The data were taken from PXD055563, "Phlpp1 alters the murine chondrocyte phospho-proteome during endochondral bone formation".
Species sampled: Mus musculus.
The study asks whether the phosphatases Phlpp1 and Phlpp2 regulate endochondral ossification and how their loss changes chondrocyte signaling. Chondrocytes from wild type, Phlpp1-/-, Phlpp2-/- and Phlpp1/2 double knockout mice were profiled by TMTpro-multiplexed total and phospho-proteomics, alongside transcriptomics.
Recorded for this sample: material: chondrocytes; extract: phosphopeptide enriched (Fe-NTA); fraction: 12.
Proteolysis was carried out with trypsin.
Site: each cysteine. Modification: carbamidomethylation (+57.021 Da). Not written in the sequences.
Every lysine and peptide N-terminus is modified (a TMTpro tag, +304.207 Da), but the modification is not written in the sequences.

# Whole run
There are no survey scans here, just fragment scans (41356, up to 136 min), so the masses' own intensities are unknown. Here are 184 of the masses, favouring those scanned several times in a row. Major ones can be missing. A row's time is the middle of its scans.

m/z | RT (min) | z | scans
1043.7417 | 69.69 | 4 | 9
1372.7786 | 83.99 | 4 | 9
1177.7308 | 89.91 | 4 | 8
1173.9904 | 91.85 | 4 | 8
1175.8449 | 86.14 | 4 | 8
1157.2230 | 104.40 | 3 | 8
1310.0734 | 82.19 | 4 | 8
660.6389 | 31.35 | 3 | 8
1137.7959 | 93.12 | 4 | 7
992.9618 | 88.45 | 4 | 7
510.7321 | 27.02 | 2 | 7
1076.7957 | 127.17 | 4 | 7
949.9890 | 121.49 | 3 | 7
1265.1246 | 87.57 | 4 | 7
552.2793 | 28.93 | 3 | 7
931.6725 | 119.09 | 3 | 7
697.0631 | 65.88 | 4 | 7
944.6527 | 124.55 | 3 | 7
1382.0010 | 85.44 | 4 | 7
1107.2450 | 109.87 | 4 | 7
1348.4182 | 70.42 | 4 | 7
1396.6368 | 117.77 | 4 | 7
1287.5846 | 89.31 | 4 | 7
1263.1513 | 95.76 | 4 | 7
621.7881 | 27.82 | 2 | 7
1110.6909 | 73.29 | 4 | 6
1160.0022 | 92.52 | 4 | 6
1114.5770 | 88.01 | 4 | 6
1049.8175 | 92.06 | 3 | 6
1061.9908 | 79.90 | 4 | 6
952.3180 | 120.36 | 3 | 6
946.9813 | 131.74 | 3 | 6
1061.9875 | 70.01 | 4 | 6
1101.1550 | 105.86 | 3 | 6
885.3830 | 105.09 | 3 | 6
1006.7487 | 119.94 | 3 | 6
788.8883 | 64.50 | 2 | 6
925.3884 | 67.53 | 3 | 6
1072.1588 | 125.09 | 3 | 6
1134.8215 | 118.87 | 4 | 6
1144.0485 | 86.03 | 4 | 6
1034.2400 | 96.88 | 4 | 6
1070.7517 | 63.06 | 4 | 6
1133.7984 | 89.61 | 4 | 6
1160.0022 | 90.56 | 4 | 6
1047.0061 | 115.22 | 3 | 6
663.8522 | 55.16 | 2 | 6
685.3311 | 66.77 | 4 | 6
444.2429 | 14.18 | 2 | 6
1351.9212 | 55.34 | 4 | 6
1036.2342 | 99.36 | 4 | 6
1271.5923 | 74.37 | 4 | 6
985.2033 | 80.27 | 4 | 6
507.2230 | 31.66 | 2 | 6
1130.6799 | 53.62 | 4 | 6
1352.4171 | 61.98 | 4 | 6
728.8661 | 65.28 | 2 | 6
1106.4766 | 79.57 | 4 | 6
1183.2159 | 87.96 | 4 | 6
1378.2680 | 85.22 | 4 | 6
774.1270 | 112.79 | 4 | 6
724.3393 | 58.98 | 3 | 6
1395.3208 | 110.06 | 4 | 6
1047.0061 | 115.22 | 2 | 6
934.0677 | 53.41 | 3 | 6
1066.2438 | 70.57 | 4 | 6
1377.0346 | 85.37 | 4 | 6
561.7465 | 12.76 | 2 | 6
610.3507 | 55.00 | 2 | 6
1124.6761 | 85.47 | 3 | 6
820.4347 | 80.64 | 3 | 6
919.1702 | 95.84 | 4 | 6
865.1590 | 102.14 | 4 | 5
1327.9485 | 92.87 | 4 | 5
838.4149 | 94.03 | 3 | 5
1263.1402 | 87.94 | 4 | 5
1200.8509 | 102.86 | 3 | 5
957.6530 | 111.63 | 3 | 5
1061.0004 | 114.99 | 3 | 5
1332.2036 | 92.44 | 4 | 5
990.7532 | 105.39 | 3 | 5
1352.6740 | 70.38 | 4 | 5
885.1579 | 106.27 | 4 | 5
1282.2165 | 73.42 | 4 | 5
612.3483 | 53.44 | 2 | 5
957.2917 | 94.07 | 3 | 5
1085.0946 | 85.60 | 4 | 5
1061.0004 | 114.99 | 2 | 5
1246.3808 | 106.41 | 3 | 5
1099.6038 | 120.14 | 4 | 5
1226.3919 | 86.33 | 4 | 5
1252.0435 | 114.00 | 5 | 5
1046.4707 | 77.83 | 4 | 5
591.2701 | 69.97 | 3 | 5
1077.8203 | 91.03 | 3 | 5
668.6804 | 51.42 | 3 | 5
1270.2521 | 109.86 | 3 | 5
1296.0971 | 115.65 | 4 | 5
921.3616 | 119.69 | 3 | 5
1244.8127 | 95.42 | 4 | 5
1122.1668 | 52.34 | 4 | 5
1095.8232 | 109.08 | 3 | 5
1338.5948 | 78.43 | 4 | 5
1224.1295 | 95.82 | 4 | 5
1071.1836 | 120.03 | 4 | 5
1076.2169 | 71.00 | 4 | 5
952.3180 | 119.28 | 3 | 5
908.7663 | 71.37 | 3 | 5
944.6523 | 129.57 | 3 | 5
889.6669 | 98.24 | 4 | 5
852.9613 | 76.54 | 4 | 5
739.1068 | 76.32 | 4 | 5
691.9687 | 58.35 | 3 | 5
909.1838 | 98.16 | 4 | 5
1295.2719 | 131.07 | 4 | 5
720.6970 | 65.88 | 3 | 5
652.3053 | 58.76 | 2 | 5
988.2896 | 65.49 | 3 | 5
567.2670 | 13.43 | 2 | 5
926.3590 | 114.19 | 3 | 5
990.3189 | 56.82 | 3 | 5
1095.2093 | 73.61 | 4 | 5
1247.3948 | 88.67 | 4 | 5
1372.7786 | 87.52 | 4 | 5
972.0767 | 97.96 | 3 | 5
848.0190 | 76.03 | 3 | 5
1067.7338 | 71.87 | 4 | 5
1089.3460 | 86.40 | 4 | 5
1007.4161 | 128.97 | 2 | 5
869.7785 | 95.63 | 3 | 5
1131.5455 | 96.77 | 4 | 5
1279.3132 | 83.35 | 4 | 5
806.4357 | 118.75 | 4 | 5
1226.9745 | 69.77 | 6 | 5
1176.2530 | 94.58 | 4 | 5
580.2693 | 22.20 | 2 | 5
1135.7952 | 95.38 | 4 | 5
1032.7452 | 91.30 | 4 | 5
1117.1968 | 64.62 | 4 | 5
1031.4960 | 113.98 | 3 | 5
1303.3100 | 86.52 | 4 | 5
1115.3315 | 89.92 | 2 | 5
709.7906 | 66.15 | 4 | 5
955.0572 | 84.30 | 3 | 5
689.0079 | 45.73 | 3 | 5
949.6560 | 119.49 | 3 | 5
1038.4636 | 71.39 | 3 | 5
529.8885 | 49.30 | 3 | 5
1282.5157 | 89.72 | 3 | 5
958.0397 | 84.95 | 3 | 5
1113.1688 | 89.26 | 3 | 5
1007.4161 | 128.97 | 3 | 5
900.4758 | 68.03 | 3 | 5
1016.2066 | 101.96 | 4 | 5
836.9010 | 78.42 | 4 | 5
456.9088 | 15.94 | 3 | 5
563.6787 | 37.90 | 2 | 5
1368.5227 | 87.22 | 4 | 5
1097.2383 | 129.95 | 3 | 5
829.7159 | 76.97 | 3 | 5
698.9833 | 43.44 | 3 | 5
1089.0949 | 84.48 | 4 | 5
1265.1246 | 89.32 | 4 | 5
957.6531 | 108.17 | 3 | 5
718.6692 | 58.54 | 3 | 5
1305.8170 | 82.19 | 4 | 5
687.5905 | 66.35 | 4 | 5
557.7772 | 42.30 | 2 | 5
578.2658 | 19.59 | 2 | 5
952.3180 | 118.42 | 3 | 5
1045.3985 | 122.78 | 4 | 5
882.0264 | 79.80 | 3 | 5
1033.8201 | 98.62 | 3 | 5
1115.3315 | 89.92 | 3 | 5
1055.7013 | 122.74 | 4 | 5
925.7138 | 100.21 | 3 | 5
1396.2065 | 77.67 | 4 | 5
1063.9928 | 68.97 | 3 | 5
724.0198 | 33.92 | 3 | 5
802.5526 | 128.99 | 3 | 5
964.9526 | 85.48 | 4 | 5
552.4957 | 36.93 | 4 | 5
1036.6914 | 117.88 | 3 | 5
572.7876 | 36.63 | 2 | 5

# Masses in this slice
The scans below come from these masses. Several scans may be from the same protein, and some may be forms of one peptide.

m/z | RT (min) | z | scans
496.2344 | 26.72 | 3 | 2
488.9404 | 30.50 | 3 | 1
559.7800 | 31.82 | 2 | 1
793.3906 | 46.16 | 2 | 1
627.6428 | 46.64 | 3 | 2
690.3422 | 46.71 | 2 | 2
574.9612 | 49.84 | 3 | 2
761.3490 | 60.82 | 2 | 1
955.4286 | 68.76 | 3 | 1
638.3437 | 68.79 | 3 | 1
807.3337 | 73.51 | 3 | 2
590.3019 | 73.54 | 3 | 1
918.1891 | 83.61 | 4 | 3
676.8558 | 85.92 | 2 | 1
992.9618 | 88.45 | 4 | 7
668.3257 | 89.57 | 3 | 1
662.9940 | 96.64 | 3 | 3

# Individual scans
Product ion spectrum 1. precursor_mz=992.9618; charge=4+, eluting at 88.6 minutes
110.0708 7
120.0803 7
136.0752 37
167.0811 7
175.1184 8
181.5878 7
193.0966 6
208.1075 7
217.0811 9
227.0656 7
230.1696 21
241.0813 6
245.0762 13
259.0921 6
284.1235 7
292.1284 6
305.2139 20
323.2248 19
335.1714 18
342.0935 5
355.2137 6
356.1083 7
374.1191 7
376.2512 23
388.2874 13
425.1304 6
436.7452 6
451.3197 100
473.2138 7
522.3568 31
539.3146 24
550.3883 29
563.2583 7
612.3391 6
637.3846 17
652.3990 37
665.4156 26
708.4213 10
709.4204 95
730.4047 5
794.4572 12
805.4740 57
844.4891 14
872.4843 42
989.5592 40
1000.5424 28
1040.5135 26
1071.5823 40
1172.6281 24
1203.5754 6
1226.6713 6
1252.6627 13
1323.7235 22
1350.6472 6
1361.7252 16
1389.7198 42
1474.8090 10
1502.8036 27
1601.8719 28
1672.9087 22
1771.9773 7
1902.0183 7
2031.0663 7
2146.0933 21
Candidates, best first:
* AYLGYQATPSGSSGSLSTSSSSS[+79.9663]PPGT[+79.9663]PSPADAK (20%)
* AYLGYQATPSGS[+79.9663]SGSLSTSSSSSPPGT[+79.9663]PSPADAK (5%)
* AYLGYQATPS[+79.9663]GSSGSLSTSSSSSPPGT[+79.9663]PSPADAK (5%)
* AYLGYQATPSGSS[+79.9663]GSLSTSSSSSPPGT[+79.9663]PSPADAK (5%)
Source protein: CCAAT/enhancer-binding protein beta (Cebpb, P28033), if the peptide is right
Explained peaks for the leading candidate: 136.0752 [Y immonium] | 284.1235 [int(PAD)] | 292.1284 [int(YQ)] | 305.2139 [intact tag] | 376.2512 [b1] | 451.3197 [y1] | 522.3568 [y2] | 539.3146 [b2] | 637.3846 [y3] | 652.3990 [b3] | 708.4213 [y4] | 709.4204 [b4] | 805.4740 [y5] | 844.4891 [a5] | 872.4843 [b5] | 989.5592 [y7] | 1000.5424 [b6] | 1071.5823 [b7] | 1172.6281 [b8] | 1226.6713 [y10-H3PO4] | 1252.6627 [b9-NH3] | 1323.7235 [y11-H3PO4]

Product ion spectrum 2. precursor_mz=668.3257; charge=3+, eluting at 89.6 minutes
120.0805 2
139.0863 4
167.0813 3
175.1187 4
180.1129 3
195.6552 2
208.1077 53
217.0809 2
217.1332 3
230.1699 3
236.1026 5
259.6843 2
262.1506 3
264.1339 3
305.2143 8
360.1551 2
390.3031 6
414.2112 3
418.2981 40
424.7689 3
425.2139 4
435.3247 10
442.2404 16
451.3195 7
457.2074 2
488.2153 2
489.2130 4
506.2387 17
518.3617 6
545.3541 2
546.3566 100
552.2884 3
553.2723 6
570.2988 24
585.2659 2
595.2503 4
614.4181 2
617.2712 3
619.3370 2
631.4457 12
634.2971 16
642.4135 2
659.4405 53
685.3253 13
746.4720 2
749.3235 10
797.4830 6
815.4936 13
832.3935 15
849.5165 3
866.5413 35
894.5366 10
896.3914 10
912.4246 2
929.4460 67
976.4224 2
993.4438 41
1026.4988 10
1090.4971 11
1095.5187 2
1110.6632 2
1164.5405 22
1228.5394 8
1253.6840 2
Candidates, best first:
* LQISS[+79.9663]PPFDQPM[+15.9949]SR (98%)
Source protein: Cyclin-dependent kinase 17 (Cdk17, Q8K0D0)
Explained peaks: 120.0805 [F immonium] | 175.1187 [y1] | 262.1506 [y2] | 305.2143 [intact tag] | 360.1551 [int(PFD)] | 390.3031 [a1] | 418.2981 [b1] | 442.2404 [y4-CH4SO] | 457.2074 [int(PPFD)] | 488.2153 [y8-H2O++] | 489.2130 [y4-NH3] | 506.2387 [y4] | 518.3617 [a2] | 546.3566 [b2] | 570.2988 [y5-CH4SO] | 585.2659 [int(PPFDQ)] | 617.2712 [y5-NH3] | 631.4457 [a3] | 634.2971 [y5] | 642.4135 [b3-NH3] | 659.4405 [b3] | 685.3253 [y6-CH4SO] | 746.4720 [b4] | 749.3235 [y6] | 815.4936 [b5-H3PO4] | 832.3935 [y7-CH4SO] | 896.3914 [y7] | 929.4460 [y8-CH4SO] | 976.4224 [y8-NH3] | 993.4438 [y8] | 1026.4988 [y9-CH4SO] | 1090.4971 [y9]

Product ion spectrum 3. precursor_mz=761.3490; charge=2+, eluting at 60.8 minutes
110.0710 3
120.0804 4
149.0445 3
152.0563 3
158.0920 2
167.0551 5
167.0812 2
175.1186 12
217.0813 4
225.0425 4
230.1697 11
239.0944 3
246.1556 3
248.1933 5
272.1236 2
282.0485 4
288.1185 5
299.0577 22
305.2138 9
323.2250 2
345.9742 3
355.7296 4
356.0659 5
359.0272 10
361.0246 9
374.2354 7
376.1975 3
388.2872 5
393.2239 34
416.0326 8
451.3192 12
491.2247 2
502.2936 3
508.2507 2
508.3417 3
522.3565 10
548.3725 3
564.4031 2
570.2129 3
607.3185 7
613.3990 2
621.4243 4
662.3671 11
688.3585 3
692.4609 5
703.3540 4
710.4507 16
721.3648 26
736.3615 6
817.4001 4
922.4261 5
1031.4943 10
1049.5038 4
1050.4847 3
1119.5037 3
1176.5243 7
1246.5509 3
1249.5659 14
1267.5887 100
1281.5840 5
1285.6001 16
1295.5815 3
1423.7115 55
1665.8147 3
Candidates, best first:
* S[+79.9663]QGEEVDFAR (99%)
Source protein: N(G),N(G)-dimethylarginine dimethylaminohydrolase 1 (Ddah1, Q9CWS0)
Explained peaks: 120.0804 [F immonium] | 158.0920 [y1-NH3] | 175.1186 [y1] | 246.1556 [y2] | 305.2138 [intact tag] | 376.1975 [y3-NH3] | 393.2239 [y3] | 491.2247 [y4-NH3] | 502.2936 [b2-H3PO4] | 508.2507 [y4] | 607.3185 [y5] | 688.3585 [b4-H3PO4] | 736.3615 [y6] | 817.4001 [b5-H3PO4] | 922.4261 [y8] | 1031.4943 [b7-H3PO4] | 1050.4847 [y9]

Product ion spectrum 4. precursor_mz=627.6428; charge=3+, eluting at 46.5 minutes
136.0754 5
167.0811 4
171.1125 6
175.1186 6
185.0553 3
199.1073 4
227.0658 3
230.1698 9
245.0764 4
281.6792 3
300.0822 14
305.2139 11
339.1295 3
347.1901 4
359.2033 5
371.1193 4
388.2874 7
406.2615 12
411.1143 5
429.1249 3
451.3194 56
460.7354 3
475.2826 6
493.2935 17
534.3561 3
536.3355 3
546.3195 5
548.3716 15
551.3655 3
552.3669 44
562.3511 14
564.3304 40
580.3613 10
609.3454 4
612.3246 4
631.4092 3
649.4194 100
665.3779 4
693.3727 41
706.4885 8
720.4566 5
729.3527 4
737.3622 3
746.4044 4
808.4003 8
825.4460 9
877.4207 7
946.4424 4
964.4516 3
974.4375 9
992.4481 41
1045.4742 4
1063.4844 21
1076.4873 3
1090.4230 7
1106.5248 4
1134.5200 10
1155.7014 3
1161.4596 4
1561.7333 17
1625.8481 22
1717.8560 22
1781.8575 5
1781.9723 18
Candidates, best first:
* TSAEDS[+79.9663]DAAPTK (99%)
Source protein: Nucleolar GTP-binding protein 2 (Gnl2, Q99LH1)
Explained peaks: 171.1125 [int(PT-CO)] | 199.1073 [int(PT)] | 227.0658 [int(ED-H2O)] | 245.0764 [int(ED)] | 305.2139 [intact tag] | 406.2615 [b1] | 451.3194 [y1] | 475.2826 [b2-H2O] | 493.2935 [b2] | 534.3561 [y2-H2O] | 536.3355 [a3] | 546.3195 [b3-H2O] | 552.3669 [y2] | 564.3304 [b3] | 631.4092 [y3-H2O] | 649.4194 [y3] | 665.3779 [a4] | 693.3727 [b4] | 720.4566 [y4] | 808.4003 [b5] | 877.4207 [b6-H3PO4] | 992.4481 [b7-H3PO4] | 1063.4844 [b8-H3PO4] | 1090.4230 [b7] | 1134.5200 [b9-H3PO4] | 1161.4596 [b8]

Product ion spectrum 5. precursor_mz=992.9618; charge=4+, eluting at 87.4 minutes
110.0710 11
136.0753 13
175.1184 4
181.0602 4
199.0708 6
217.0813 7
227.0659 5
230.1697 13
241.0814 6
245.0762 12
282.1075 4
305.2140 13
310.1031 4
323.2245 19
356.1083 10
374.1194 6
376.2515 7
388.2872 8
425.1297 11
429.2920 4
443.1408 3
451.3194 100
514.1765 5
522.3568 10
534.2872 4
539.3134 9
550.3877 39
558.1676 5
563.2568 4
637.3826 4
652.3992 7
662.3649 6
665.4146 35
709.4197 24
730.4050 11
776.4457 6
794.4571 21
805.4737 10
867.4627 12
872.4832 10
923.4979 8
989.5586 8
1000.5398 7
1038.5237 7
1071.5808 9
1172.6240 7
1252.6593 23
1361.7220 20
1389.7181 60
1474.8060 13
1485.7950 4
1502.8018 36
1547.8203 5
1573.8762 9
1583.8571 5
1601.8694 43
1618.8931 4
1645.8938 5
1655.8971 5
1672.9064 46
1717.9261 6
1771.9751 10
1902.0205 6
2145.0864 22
Candidates, best first:
* AYLGYQATPSGSSGSLSTSSSSS[+79.9663]PPGT[+79.9663]PSPADAK (30%)
* AYLGYQATPSGS[+79.9663]SGSLSTSSSSSPPGT[+79.9663]PSPADAK (5%)
* AYLGYQATPS[+79.9663]GSSGSLSTSSSSSPPGT[+79.9663]PSPADAK (5%)
* AYLGYQATPSGSSGSLSTSSSS[+79.9663]SPPGT[+79.9663]PSPADAK (5%)
Source protein: CCAAT/enhancer-binding protein beta (Cebpb, P28033), if the peptide is right
Explained peaks for the leading candidate: 136.0753 [Y immonium] | 305.2140 [intact tag] | 376.2515 [b1] | 451.3194 [y1] | 522.3568 [y2] | 539.3134 [b2] | 637.3826 [y3] | 652.3992 [b3] | 662.3649 [y11-H3PO4++] | 709.4197 [b4] | 805.4737 [y5] | 872.4832 [b5] | 989.5586 [y7] | 1000.5398 [b6] | 1071.5808 [b7] | 1172.6240 [b8] | 1252.6593 [b9-NH3]

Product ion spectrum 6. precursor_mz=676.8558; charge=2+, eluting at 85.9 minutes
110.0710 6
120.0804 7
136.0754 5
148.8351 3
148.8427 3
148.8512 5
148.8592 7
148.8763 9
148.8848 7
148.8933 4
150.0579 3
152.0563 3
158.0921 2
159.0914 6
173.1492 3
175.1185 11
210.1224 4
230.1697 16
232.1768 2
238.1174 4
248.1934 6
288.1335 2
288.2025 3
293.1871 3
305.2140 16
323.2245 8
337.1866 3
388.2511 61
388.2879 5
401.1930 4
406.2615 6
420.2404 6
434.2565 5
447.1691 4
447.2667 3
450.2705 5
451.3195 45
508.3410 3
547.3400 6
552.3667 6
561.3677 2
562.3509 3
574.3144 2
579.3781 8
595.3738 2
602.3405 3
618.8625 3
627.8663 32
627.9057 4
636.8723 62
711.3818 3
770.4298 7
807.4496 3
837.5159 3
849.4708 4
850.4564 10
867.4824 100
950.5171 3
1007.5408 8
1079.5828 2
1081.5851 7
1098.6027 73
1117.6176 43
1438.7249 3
Candidates, best first:
* T[+79.9663]PPAALWGR (99%)
Source protein: Rho GTPase-activating protein SYDE1 (Syde1, Q9DBZ9)
Explained peaks: 158.0921 [y1-NH3] | 159.0914 [W immonium] | 175.1185 [y1] | 305.2140 [intact tag] | 337.1866 [int(PPAA)] | 401.1930 [y3-NH3] | 450.2705 [int(PPAAL)] | 602.3405 [y5] | 627.8663 [prec-H3PO4++] | 770.4298 [y7] | 837.5159 [b6-H3PO4] | 850.4564 [y8-NH3] | 867.4824 [y8]

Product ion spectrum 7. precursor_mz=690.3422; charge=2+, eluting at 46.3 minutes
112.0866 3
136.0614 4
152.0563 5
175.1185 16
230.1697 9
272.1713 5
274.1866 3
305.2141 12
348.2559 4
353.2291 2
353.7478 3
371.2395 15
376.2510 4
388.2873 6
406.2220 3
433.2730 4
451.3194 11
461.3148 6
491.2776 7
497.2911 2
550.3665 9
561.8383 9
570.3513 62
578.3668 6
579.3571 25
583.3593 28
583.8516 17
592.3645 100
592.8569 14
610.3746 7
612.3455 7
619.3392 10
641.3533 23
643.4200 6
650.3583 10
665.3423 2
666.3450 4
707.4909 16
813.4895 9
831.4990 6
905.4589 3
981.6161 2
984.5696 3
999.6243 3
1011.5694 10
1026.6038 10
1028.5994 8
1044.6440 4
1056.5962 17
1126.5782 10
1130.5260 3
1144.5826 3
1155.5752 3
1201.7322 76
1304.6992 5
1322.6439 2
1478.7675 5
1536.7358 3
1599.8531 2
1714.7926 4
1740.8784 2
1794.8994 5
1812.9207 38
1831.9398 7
Candidates, best first:
* RLS[+79.9663]TS[+79.9663]PVR (65%)
* RLST[+79.9663]S[+79.9663]PVR (20%)
* RLS[+79.9663]T[+79.9663]SPVR (5%)
Source protein: Band 4.1-like protein 3 (Epb41l3, Q9WV92)
Explained peaks for the leading candidate: 112.0866 [R-NH3 immonium] | 175.1185 [y1] | 274.1866 [y2] | 305.2141 [intact tag] | 353.2291 [y3-H2O] | 371.2395 [y3] | 461.3148 [b1] | 641.3533 [prec-H3PO4++] | 643.4200 [b3-H3PO4]

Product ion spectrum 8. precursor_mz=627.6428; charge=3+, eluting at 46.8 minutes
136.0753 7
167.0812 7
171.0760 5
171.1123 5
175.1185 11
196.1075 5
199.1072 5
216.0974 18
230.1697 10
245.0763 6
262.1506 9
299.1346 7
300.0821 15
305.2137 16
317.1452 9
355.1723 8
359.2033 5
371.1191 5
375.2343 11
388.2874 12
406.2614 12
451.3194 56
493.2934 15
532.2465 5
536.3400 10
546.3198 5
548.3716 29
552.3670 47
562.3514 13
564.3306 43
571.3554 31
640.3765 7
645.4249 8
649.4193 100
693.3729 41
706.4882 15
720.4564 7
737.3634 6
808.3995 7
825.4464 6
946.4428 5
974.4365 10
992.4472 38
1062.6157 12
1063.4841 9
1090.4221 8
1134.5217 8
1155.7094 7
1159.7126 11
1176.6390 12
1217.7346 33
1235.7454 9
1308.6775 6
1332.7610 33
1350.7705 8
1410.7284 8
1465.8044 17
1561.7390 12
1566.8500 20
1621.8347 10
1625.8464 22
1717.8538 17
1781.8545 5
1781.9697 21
The same precursor as scan 4 and at about the same time. The peaks in common include scan 4's b3, b4, b5, b7, y1, y2, y3 and y4.
Candidates, best first:
* TSAEDS[+79.9663]DAAPTK (99%)
Source protein: Nucleolar GTP-binding protein 2 (Gnl2, Q99LH1)
Explained peaks: 171.1123 [int(PT-CO)] | 199.1072 [int(PT)] | 245.0763 [int(ED)] | 305.2137 [intact tag] | 406.2614 [b1] | 451.3194 [y1] | 493.2934 [b2] | 536.3400 [a3] | 546.3198 [b3-H2O] | 552.3670 [y2] | 564.3306 [b3] | 649.4193 [y3] | 693.3729 [b4] | 720.4564 [y4] | 808.3995 [b5] | 992.4472 [b7-H3PO4] | 1063.4841 [b8-H3PO4] | 1090.4221 [b7] | 1134.5217 [b9-H3PO4]

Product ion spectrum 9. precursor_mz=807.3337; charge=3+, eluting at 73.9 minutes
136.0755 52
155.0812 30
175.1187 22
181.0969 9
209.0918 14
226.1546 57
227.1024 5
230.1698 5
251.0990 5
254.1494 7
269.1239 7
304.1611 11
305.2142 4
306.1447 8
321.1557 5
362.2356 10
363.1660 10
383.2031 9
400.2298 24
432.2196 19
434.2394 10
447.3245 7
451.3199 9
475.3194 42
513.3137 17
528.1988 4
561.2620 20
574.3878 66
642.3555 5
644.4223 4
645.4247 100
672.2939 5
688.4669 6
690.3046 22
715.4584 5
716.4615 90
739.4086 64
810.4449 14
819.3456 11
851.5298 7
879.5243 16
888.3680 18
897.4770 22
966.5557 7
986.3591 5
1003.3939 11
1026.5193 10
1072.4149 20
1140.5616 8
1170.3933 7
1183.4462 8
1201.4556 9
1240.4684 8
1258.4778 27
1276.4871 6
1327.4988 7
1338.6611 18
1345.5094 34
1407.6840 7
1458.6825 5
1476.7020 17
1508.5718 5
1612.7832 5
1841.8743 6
Candidates, best first:
* GLVAAYSGES[+79.9663]DS[+79.9663]EEEQER (90%)
* GLVAAYS[+79.9663]GESDS[+79.9663]EEEQER (10%)
Source protein: RNA-binding protein 10 (Rbm10, Q99KG3)
Explained peaks for the leading candidate: 136.0755 [Y immonium] | 175.1187 [y1] | 304.1611 [y2] | 305.2142 [intact tag] | 306.1447 [int(AAY)] | 362.2356 [b1] | 432.2196 [y3] | 447.3245 [a2] | 475.3194 [b2] | 561.2620 [y4] | 574.3878 [b3] | 645.4247 [b4] | 672.2939 [y5-H2O] | 688.4669 [a5] | 690.3046 [y5] | 716.4615 [b5] | 819.3456 [y6] | 851.5298 [a6] | 879.5243 [b6] | 888.3680 [y7-H3PO4] | 966.5557 [b7] | 1003.3939 [y8-H3PO4] | 1170.3933 [y9-H3PO4]

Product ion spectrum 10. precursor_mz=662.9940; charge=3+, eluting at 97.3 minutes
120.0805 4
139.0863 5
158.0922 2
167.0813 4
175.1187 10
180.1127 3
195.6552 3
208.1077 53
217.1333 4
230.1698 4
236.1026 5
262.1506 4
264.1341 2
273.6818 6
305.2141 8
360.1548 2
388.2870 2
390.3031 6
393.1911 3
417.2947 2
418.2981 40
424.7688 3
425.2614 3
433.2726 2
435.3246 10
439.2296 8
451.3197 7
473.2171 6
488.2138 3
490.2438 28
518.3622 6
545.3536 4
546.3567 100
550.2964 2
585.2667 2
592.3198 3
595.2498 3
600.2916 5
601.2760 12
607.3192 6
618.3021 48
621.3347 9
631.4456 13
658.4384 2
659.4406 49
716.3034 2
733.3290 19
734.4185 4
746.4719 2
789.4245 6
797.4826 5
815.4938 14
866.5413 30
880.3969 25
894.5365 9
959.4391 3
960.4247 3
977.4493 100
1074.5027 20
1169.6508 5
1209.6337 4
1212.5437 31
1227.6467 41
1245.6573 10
Compared with scan 2, the neutral mass is about 16.00 Da lighter. Recurring here: that scan's b1, b2, b3, b4, y1 and y2. Moved by the same mass: scan 2's y4 to 490.2438, y5 to 618.3021, y6 to 733.3290, y7 to 880.3969, y8 to 977.4493.
Candidates, best first:
* LQISS[+79.9663]PPFDQPMSR (98%)
Source protein: Cyclin-dependent kinase 17 (Cdk17, Q8K0D0)
Explained peaks: 120.0805 [F immonium] | 158.0922 [y1-NH3] | 175.1187 [y1] | 262.1506 [y2] | 305.2141 [intact tag] | 360.1548 [int(PFD)] | 390.3031 [a1] | 393.1911 [y3] | 418.2981 [b1] | 473.2171 [y4-NH3] | 488.2138 [int(PFDQ)] | 490.2438 [y4] | 518.3622 [a2] | 546.3567 [b2] | 585.2667 [int(PPFDQ)] | 600.2916 [y5-H2O] | 601.2760 [y5-NH3] | 618.3021 [y5] | 631.4456 [a3] | 659.4406 [b3] | 716.3034 [y6-NH3] | 733.3290 [y6] | 746.4719 [b4] | 815.4938 [b5-H3PO4] | 880.3969 [y7] | 959.4391 [y8-H2O] | 960.4247 [y8-NH3] | 977.4493 [y8] | 1074.5027 [y9]

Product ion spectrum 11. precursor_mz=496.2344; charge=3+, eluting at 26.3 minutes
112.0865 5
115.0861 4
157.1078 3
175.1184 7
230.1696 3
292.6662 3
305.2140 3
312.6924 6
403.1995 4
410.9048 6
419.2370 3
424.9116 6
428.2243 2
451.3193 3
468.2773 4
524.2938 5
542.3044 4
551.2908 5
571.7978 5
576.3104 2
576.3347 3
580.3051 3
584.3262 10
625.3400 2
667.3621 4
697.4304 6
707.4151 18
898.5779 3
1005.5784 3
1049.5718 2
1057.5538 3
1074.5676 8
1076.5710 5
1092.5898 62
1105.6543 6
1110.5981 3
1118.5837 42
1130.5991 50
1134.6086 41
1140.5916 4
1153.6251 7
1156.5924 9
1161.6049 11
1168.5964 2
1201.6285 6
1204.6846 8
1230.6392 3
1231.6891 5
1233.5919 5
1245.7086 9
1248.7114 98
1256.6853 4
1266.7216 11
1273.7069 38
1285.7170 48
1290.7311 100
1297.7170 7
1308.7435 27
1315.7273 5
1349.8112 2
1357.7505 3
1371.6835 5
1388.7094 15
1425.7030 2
Candidates, best first:
* YRT[+79.9663]PSRS[+79.9663]R (50%)
* YRT[+79.9663]PS[+79.9663]RSR (40%)
Source protein: Peptidyl-prolyl cis-trans isomerase G (Ppig, A2AR02)
Explained peaks for the leading candidate: 112.0865 [R-NH3 immonium] | 157.1078 [y1-H2O] | 175.1184 [y1] | 292.6662 [y5-H3PO4++] | 305.2140 [intact tag] | 312.6924 [b2++] | 403.1995 [b3++] | 468.2773 [b1] | 584.3262 [y5-H3PO4] | 707.4151 [b3-H3PO4]

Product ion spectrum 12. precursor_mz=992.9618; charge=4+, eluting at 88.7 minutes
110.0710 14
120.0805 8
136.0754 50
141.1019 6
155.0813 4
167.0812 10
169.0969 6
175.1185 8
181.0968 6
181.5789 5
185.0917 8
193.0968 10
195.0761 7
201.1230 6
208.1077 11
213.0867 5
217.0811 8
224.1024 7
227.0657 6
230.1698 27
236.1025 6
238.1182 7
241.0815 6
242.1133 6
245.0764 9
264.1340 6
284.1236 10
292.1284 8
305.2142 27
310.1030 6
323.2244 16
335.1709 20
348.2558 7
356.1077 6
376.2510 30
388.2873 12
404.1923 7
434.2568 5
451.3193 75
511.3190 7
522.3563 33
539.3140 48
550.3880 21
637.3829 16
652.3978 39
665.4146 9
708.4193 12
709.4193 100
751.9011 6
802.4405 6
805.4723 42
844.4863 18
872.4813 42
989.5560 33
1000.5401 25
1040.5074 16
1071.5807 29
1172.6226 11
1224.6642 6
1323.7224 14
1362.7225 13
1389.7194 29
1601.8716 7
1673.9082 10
Candidates, best first:
* AYLGYQATPSGSSGSLSTSSSSS[+79.9663]PPGT[+79.9663]PSPADAK (20%)
* AYLGYQATPS[+79.9663]GSSGSLSTSSSSSPPGT[+79.9663]PSPADAK (5%)
* AYLGYQATPSGS[+79.9663]SGSLSTSSSSSPPGT[+79.9663]PSPADAK (5%)
Source protein: CCAAT/enhancer-binding protein beta (Cebpb, P28033), if the peptide is right
Explained peaks for the leading candidate: 136.0754 [Y immonium] | 141.1019 [int(PA-CO)] | 155.0813 [int(PG)] | 167.0812 [int(PS-H2O)] | 169.0969 [int(PA)] | 185.0917 [int(PS)] | 201.1230 [int(SL)] | 224.1024 [int(PSG-H2O)] | 242.1133 [int(PSG)] | 264.1340 [int(YQ-CO)] | 284.1236 [int(PAD)] | 292.1284 [int(YQ)] | 305.2142 [intact tag] | 348.2558 [a1] | 376.2510 [b1] | 451.3193 [y1] | 511.3190 [a2] | 522.3563 [y2] | 539.3140 [b2] | 637.3829 [y3] | 652.3978 [b3] | 708.4193 [y4] | 709.4193 [b4] | 805.4723 [y5] | 844.4863 [a5] | 872.4813 [b5] | 989.5560 [y7] | 1000.5401 [b6] | 1071.5807 [b7] | 1172.6226 [b8] | 1323.7224 [y11-H3PO4]

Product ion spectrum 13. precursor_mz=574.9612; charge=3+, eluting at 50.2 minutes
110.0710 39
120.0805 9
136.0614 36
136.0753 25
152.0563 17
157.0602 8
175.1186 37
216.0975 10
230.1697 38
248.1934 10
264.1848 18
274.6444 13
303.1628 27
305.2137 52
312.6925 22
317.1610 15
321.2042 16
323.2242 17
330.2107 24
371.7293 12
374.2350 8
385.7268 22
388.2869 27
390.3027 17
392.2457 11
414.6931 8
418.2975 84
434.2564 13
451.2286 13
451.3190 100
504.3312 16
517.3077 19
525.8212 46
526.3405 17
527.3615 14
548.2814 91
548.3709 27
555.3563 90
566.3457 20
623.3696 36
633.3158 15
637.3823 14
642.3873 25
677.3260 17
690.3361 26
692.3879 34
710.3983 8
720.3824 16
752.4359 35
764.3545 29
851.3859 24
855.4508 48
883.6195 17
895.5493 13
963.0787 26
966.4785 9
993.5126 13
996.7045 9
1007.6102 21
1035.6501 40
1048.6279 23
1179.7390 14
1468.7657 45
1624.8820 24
Candidates, best first:
* LHSQYS[+79.9663]GDK (90%)
* LHSQY[+79.9663]SGDK (5%)
Source protein: Protein transport protein Sec16B (Sec16b, Q91XT4)
Explained peaks for the leading candidate: 110.0710 [H immonium] | 136.0753 [Y immonium] | 305.2137 [intact tag] | 312.6925 [b3-H2O++] | 385.7268 [b4++] | 390.3027 [a1] | 418.2975 [b1] | 451.3190 [y1] | 527.3615 [a2] | 555.3563 [b2] | 566.3457 [y2] | 623.3696 [y3] | 642.3873 [b3] | 692.3879 [y4-H3PO4] | 752.4359 [b4-H2O] | 855.4508 [y5-H3PO4]

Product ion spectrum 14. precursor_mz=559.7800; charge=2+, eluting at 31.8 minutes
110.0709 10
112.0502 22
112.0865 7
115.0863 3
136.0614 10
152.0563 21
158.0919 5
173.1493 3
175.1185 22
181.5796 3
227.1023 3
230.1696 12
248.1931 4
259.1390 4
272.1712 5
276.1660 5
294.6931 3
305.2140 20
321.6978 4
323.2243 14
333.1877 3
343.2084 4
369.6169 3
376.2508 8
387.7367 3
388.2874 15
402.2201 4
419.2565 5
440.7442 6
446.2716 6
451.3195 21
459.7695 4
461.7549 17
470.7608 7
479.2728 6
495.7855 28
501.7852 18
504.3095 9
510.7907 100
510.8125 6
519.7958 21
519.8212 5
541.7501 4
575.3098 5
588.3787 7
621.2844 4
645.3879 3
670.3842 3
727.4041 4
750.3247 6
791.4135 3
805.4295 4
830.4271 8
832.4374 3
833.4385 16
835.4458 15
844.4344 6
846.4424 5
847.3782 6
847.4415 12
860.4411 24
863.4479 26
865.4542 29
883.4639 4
Candidates, best first:
* NSS[+79.9663]LGTR (55%)
* NS[+79.9663]SLGTR (25%)
Source protein: Serine/threonine-protein kinase MRCK alpha (Cdc42bpa, Q3UU96), if the peptide is right
Explained peaks for the leading candidate: 112.0865 [R-NH3 immonium] | 158.0919 [y1-NH3] | 175.1185 [y1] | 259.1390 [y2-NH3] | 276.1660 [y2] | 305.2140 [intact tag] | 333.1877 [y3] | 419.2565 [b1] | 446.2716 [y4] | 510.7907 [prec-H3PO4++] | 575.3098 [b3-H3PO4]

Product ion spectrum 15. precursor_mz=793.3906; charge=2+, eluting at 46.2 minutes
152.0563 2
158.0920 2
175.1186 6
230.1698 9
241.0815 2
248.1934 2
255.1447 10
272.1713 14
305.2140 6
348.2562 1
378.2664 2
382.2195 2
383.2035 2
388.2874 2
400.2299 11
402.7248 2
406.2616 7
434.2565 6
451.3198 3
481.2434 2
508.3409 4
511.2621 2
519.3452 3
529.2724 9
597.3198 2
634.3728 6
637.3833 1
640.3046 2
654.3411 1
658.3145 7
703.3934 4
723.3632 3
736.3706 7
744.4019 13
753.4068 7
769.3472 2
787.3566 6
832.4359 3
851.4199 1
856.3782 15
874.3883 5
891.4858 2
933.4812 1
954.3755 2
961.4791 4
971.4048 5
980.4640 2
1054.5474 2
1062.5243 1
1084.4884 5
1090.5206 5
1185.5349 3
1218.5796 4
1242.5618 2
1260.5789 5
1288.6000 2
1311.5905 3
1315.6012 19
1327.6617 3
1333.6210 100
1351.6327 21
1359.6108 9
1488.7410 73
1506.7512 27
Candidates, best first:
* EYGS[+79.9663]QEGK (90%)
Source protein: RNA-binding protein 10 (Rbm10, Q99KG3)
Explained peaks: 305.2140 [intact tag] | 406.2616 [a1] | 434.2565 [b1] | 451.3198 [y1] | 508.3409 [y2] | 597.3198 [b2] | 637.3833 [y3] | 654.3411 [b3] | 723.3632 [b4-H3PO4] | 744.4019 [prec-H3PO4++] | 851.4199 [b5-H3PO4] | 891.4858 [y6-H3PO4] | 980.4640 [b6-H3PO4] | 1054.5474 [y7-H3PO4]

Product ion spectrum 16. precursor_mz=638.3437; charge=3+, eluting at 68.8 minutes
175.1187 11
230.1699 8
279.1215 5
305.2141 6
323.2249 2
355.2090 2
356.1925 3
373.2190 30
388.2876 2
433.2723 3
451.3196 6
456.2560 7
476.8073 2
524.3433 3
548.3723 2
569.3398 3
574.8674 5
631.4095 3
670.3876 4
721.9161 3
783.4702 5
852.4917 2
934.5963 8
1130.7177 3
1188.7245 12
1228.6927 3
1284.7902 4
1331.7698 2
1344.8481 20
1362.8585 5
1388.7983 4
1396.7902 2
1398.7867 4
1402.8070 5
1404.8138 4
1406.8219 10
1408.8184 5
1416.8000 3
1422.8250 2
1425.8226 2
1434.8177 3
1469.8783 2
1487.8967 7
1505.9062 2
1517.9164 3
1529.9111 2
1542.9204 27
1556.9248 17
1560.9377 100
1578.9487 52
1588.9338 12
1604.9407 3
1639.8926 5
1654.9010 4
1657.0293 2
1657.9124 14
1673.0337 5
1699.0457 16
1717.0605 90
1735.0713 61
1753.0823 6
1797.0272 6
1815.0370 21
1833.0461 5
Candidates, best first:
* QKS[+79.9663]LTLT[+79.9663]PTR (90%)
Source protein: Girdin (Ccdc88a, Q5SNZ0)
Explained peaks: 175.1187 [y1] | 305.2141 [intact tag] | 355.2090 [y3-H2O] | 356.1925 [y3-NH3] | 373.2190 [y3] | 433.2723 [b1] | 456.2560 [y4-H3PO4] | 524.3433 [b4-H3PO4++] | 569.3398 [y5-H3PO4] | 574.8674 [b5-H3PO4++] | 631.4095 [b6-H3PO4++] | 670.3876 [y6-H3PO4] | 721.9161 [b7-H3PO4++] | 783.4702 [y7-H3PO4] | 934.5963 [b3-H3PO4] | 1228.6927 [b5-H2O]

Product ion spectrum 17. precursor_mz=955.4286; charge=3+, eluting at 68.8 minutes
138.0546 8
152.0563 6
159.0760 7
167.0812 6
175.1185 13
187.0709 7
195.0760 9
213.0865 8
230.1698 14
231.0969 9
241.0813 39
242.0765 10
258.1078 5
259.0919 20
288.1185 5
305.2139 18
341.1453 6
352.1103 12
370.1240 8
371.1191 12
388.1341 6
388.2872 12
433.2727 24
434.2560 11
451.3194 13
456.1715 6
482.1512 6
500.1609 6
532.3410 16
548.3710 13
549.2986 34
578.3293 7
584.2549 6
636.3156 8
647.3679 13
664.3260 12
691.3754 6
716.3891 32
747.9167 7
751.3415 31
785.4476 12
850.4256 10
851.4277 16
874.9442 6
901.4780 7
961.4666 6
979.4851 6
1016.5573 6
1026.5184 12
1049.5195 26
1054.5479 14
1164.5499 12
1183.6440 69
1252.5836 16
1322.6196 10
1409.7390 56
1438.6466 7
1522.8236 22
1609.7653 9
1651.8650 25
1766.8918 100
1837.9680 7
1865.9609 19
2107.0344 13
Candidates, best first:
* QVDS[+79.9663]PSATADADASDAQSVDSSLSR (85%)
Source protein: Histone-lysine N-methyltransferase NSD3 (Nsd3, Q6P2L6)
Explained peaks: 175.1185 [y1] | 258.1078 [int(ADA)] | 288.1185 [int(TAD)] | 305.2139 [intact tag] | 433.2727 [b1] | 532.3410 [b2] | 549.2986 [y5] | 647.3679 [b3] | 664.3260 [y6] | 716.3891 [b4-H3PO4] | 850.4256 [y8] | 961.4666 [y9-NH3] | 1049.5195 [y10] | 1164.5499 [y11] | 1322.6196 [y13]

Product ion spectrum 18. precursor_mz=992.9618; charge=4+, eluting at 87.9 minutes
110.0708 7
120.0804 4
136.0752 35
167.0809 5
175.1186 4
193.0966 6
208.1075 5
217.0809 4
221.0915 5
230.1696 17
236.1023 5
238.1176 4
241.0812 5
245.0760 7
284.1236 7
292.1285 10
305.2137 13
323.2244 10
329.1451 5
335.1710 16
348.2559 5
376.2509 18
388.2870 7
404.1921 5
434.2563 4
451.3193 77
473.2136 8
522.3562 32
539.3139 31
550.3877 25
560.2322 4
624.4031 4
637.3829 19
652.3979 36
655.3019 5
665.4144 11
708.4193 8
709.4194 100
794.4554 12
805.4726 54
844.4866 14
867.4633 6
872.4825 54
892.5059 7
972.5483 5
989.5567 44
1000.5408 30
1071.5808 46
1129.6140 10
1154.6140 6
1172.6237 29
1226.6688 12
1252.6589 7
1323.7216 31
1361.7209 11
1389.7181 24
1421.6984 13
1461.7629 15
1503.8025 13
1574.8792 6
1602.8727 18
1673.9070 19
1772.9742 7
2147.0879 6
Candidates, best first:
* AYLGYQATPSGSSGSLSTSSSSS[+79.9663]PPGT[+79.9663]PSPADAK (20%)
* AYLGYQATPSGS[+79.9663]SGSLSTSSSSSPPGT[+79.9663]PSPADAK (10%)
* AYLGYQATPS[+79.9663]GSSGSLSTSSSSSPPGT[+79.9663]PSPADAK (10%)
* AYLGYQATPSGSS[+79.9663]GSLSTSSSSSPPGT[+79.9663]PSPADAK (10%)
Source protein: CCAAT/enhancer-binding protein beta (Cebpb, P28033), if the peptide is right
Explained peaks for the leading candidate: 136.0752 [Y immonium] | 193.0966 [int(GY-CO)] | 221.0915 [int(GY)] | 284.1236 [int(PAD)] | 292.1285 [int(YQ)] | 305.2137 [intact tag] | 329.1451 [int(PSGS)] | 348.2559 [a1] | 376.2509 [b1] | 451.3193 [y1] | 522.3562 [y2] | 539.3139 [b2] | 624.4031 [a3] | 637.3829 [y3] | 652.3979 [b3] | 708.4193 [y4] | 709.4194 [b4] | 805.4726 [y5] | 844.4866 [a5] | 872.4825 [b5] | 892.5059 [y6] | 972.5483 [a6] | 989.5567 [y7] | 1000.5408 [b6] | 1071.5808 [b7] | 1129.6140 [y9-H3PO4] | 1154.6140 [b8-H2O] | 1172.6237 [b8] | 1226.6688 [y10-H3PO4] | 1252.6589 [b9-NH3] | 1323.7216 [y11-H3PO4] | 1421.6984 [y11]

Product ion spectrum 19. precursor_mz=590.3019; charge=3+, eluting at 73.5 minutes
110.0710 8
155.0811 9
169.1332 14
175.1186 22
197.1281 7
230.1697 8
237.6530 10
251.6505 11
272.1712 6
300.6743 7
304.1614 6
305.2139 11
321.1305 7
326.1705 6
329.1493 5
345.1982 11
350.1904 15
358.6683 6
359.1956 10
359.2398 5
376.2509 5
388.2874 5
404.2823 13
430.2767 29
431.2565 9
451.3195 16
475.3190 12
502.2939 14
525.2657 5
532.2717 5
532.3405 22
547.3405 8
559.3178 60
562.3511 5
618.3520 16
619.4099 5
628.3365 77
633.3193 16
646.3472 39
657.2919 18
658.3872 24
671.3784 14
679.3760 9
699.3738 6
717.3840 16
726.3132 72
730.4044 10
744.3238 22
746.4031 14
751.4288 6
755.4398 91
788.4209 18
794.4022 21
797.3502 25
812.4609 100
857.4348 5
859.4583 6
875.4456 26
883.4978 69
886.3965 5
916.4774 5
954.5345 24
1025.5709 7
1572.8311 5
Candidates, best first:
* GS[+79.9663]AGSAAAGPVEAAIR (99%)
Source protein: BolA-like protein 1 (Bola1, Q9D8S9)
Explained peaks: 155.0811 [int(GP)] | 169.1332 [int(PV-CO)] | 175.1186 [y1] | 197.1281 [int(PV)] | 305.2139 [intact tag] | 326.1705 [int(PVE)] | 359.2398 [y3] | 430.2767 [y4] | 431.2565 [b2-H3PO4] | 502.2939 [b3-H3PO4] | 559.3178 [y5] | 646.3472 [b5-H3PO4] | 657.2919 [b4] | 658.3872 [y6] | 717.3840 [b6-H3PO4] | 726.3132 [b5-H2O] | 744.3238 [b5] | 755.4398 [y7] | 788.4209 [b7-H3PO4] | 797.3502 [b6-H2O] | 812.4609 [y8] | 859.4583 [b8-H3PO4] | 883.4978 [y9] | 886.3965 [b7] | 916.4774 [b9-H3PO4] | 954.5345 [y10] | 1025.5709 [y11]

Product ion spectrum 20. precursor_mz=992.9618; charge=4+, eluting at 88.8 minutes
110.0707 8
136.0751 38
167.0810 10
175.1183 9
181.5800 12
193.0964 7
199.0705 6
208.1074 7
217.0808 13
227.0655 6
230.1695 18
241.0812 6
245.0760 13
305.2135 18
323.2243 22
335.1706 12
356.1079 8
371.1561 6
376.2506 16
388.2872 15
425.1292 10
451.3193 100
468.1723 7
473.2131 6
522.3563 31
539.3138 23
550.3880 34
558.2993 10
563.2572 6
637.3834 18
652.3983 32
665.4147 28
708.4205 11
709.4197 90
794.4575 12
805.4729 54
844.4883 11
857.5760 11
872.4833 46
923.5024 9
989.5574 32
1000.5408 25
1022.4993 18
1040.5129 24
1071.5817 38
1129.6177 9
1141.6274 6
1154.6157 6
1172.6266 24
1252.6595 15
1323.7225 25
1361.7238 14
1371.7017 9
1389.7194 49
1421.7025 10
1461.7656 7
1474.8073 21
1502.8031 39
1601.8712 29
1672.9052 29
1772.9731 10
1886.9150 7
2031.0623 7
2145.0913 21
Candidates, best first:
* AYLGYQATPSGSSGSLSTSSSSS[+79.9663]PPGT[+79.9663]PSPADAK (20%)
* AYLGYQATPSGS[+79.9663]SGSLSTSSSSSPPGT[+79.9663]PSPADAK (10%)
* AYLGYQATPS[+79.9663]GSSGSLSTSSSSSPPGT[+79.9663]PSPADAK (10%)
* AYLGYQATPSGSS[+79.9663]GSLSTSSSSSPPGT[+79.9663]PSPADAK (5%)
Source protein: CCAAT/enhancer-binding protein beta (Cebpb, P28033), if the peptide is right
Explained peaks for the leading candidate: 136.0751 [Y immonium] | 305.2135 [intact tag] | 371.1561 [int(SPAD)] | 376.2506 [b1] | 451.3193 [y1] | 522.3563 [y2] | 539.3138 [b2] | 637.3834 [y3] | 652.3983 [b3] | 708.4205 [y4] | 709.4197 [b4] | 805.4729 [y5] | 844.4883 [a5] | 872.4833 [b5] | 989.5574 [y7] | 1000.5408 [b6] | 1071.5817 [b7] | 1129.6177 [y9-H3PO4] | 1154.6157 [b8-H2O] | 1172.6266 [b8] | 1252.6595 [b9-NH3] | 1323.7225 [y11-H3PO4] | 1421.7025 [y11]

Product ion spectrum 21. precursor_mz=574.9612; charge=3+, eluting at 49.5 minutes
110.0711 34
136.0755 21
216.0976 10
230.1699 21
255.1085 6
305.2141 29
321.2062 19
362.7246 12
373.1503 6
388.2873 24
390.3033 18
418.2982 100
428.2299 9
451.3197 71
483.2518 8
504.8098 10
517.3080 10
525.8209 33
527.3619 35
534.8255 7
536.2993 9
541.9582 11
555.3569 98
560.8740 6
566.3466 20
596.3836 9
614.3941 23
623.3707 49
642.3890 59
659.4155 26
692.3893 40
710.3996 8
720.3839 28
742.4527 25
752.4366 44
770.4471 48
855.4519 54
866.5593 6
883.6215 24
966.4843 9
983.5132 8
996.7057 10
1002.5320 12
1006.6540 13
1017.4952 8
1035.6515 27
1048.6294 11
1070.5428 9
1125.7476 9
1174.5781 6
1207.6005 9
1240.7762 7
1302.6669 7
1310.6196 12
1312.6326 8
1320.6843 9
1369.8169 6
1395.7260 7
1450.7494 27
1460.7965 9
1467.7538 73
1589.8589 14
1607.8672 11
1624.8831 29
The same precursor as scan 13. Shared peaks include that scan's b1, b2, b3, y1, y2 and y3.
Candidates, best first:
* LHSQYS[+79.9663]GDK (99%)
Source protein: Protein transport protein Sec16B (Sec16b, Q91XT4)
Explained peaks: 110.0711 [H immonium] | 136.0755 [Y immonium] | 216.0976 [int(SQ)] | 305.2141 [intact tag] | 390.3033 [a1] | 418.2982 [b1] | 428.2299 [y5-H3PO4++] | 451.3197 [y1] | 527.3619 [a2] | 555.3569 [b2] | 566.3466 [y2] | 614.3941 [a3] | 623.3707 [y3] | 642.3890 [b3] | 692.3893 [y4-H3PO4] | 742.4527 [a4] | 752.4366 [b4-H2O] | 770.4471 [b4] | 855.4519 [y5-H3PO4] | 983.5132 [y6-H3PO4] | 1002.5320 [b6-H3PO4] | 1070.5428 [y7-H3PO4] | 1174.5781 [b8-H3PO4] | 1207.6005 [y8-H3PO4]

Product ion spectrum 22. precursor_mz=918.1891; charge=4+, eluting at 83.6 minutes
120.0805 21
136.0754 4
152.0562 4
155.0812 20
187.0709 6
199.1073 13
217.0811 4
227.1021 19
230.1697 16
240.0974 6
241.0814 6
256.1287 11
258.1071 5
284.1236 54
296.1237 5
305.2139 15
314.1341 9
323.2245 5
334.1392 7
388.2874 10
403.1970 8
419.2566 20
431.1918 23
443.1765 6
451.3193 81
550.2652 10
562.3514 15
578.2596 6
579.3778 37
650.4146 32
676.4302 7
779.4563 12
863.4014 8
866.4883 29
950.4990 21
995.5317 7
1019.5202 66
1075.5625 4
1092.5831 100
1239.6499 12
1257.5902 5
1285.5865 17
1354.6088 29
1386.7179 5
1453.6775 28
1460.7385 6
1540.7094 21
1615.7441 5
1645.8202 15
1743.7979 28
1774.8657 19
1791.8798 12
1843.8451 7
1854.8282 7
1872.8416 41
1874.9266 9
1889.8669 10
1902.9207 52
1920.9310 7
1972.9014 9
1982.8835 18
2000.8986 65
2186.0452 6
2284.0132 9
Candidates, best first:
* NPYRDS[+79.9663]PASVSGQEQPGEFFPESEAQK (98%)
Source protein: Protein transport protein Sec16B (Sec16b, Q91XT4)
Explained peaks: 120.0805 [F immonium] | 136.0754 [Y immonium] | 155.0812 [int(PG)] | 187.0709 [int(GE)] | 199.1073 [int(PE-CO)] | 217.0811 [int(ES)] | 227.1021 [int(PE)] | 240.0974 [int(QE-H2O)] | 256.1287 [int(PAS)] | 258.1071 [int(QE)] | 284.1236 [int(PGE)] | 296.1237 [int(PES-H2O)] | 305.2139 [intact tag] | 314.1341 [int(PES)] | 334.1392 [int(GEF)] | 419.2566 [b1] | 431.1918 [int(PGEF)] | 443.1765 [int(PESE)] | 451.3193 [y1] | 562.3514 [y2-NH3] | 578.2596 [int(PGEFF)] | 579.3778 [y2] | 650.4146 [y3] | 779.4563 [y4] | 863.4014 [b13-H2O++] | 866.4883 [y5] | 950.4990 [b5] | 995.5317 [y6] | 1019.5202 [b6-H3PO4] | 1075.5625 [y7-NH3] | 1092.5831 [y7] | 1239.6499 [y8] | 1257.5902 [a8] | 1285.5865 [b8] | 1354.6088 [b9-H2O] | 1386.7179 [y9] | 1453.6775 [b10-H2O] | 1460.7385 [b11-H3PO4] | 1540.7094 [b11-H2O] | 1615.7441 [b12] | 1645.8202 [b13-H3PO4] | 1743.7979 [b13] | 1774.8657 [b14-H3PO4] | 1854.8282 [b14-H2O] | 1872.8416 [b14] | 1902.9207 [b15-H3PO4] | 1972.9014 [a15] | 1982.8835 [b15-H2O] | 2000.8986 [b15] | 2186.0452 [b18-H3PO4] | 2284.0132 [b18]

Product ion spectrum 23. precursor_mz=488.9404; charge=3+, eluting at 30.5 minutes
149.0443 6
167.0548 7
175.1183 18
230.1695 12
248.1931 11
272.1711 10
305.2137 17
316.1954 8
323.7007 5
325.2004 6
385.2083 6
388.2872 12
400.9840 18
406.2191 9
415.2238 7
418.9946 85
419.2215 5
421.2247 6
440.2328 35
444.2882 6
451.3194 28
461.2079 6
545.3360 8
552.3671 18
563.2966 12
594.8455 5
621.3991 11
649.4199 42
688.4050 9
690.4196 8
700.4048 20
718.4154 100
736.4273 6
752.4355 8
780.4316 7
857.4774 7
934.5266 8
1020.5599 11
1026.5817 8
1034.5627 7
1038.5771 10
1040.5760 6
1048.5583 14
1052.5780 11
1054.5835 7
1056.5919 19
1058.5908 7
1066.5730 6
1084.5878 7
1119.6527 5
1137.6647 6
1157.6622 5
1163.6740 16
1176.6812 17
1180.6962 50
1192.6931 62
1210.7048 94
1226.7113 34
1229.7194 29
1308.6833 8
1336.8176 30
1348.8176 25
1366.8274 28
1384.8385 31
Candidates, best first:
* RTSS[+79.9663]PTK (70%)
* RTS[+79.9663]SPTK (25%)
Source protein: [histone H3]-trimethyl-L-lysine(27) demethylase (Kdm6a, A0A286YD51)
Explained peaks for the leading candidate: 305.2137 [intact tag] | 316.1954 [b3-H2O++] | 325.2004 [b3++] | 451.3194 [y1] | 545.3360 [b2-NH3] | 552.3671 [y2] | 621.3991 [a3] | 649.4199 [y3] | 718.4154 [b4-H3PO4]

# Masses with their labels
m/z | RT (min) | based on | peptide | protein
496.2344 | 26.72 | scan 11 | YRT[+79.9663]PSRS[+79.9663]R (site uncertain) | Ppig
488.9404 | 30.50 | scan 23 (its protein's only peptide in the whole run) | RTSS[+79.9663]PTK (site uncertain) | Kdm6a (rests on one peptide)
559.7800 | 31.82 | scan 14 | NSS[+79.9663]LGTR (uncertain) | Cdc42bpa, if the peptide is right
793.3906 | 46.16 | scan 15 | EYGS[+79.9663]QEGK | Rbm10
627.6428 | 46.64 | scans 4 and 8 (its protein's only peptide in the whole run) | TSAEDS[+79.9663]DAAPTK | Gnl2 (rests on one peptide)
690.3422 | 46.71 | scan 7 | RLS[+79.9663]TS[+79.9663]PVR (site uncertain) | Epb41l3
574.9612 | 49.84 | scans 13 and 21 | LHSQYS[+79.9663]GDK | Sec16b
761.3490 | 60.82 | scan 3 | S[+79.9663]QGEEVDFAR | Ddah1
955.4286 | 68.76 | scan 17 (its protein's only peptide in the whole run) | QVDS[+79.9663]PSATADADASDAQSVDSSLSR | Nsd3 (rests on one peptide)
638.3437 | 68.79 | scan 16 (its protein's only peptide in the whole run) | QKS[+79.9663]LTLT[+79.9663]PTR | Ccdc88a (rests on one peptide)
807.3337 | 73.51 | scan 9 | GLVAAYSGES[+79.9663]DS[+79.9663]EEEQER (site uncertain) | Rbm10
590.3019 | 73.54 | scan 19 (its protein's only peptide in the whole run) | GS[+79.9663]AGSAAAGPVEAAIR | Bola1 (rests on one peptide)
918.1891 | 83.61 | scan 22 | NPYRDS[+79.9663]PASVSGQEQPGEFFPESEAQK | Sec16b
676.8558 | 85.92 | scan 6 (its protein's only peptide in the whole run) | T[+79.9663]PPAALWGR | Syde1 (rests on one peptide)
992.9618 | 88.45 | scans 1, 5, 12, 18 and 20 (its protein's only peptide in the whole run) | AYLGYQATPSGSSGSLSTSSSSS[+79.9663]PPGT[+79.9663]PSPADAK (only a guess) | Cebpb, if the peptide is right (rests on one peptide)
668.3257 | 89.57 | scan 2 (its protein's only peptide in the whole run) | LQISS[+79.9663]PPFDQPM[+15.9949]SR | Cdk17 (rests on one peptide)
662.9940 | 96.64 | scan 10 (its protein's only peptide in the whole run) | LQISS[+79.9663]PPFDQPMSR | Cdk17 (rests on one peptide)

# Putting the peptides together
- Scans 9 and 15: 2 peptides of RNA-binding protein 10 (Rbm10, Q99KG3). These scans cover residues 47-54 and 727-744 of its 930 residues.
- Scans 13, 21 and 22: 2 peptides of Protein transport protein Sec16B (Sec16b, Q91XT4). These scans cover residues 32-40 and 177-203 of its 1051 residues.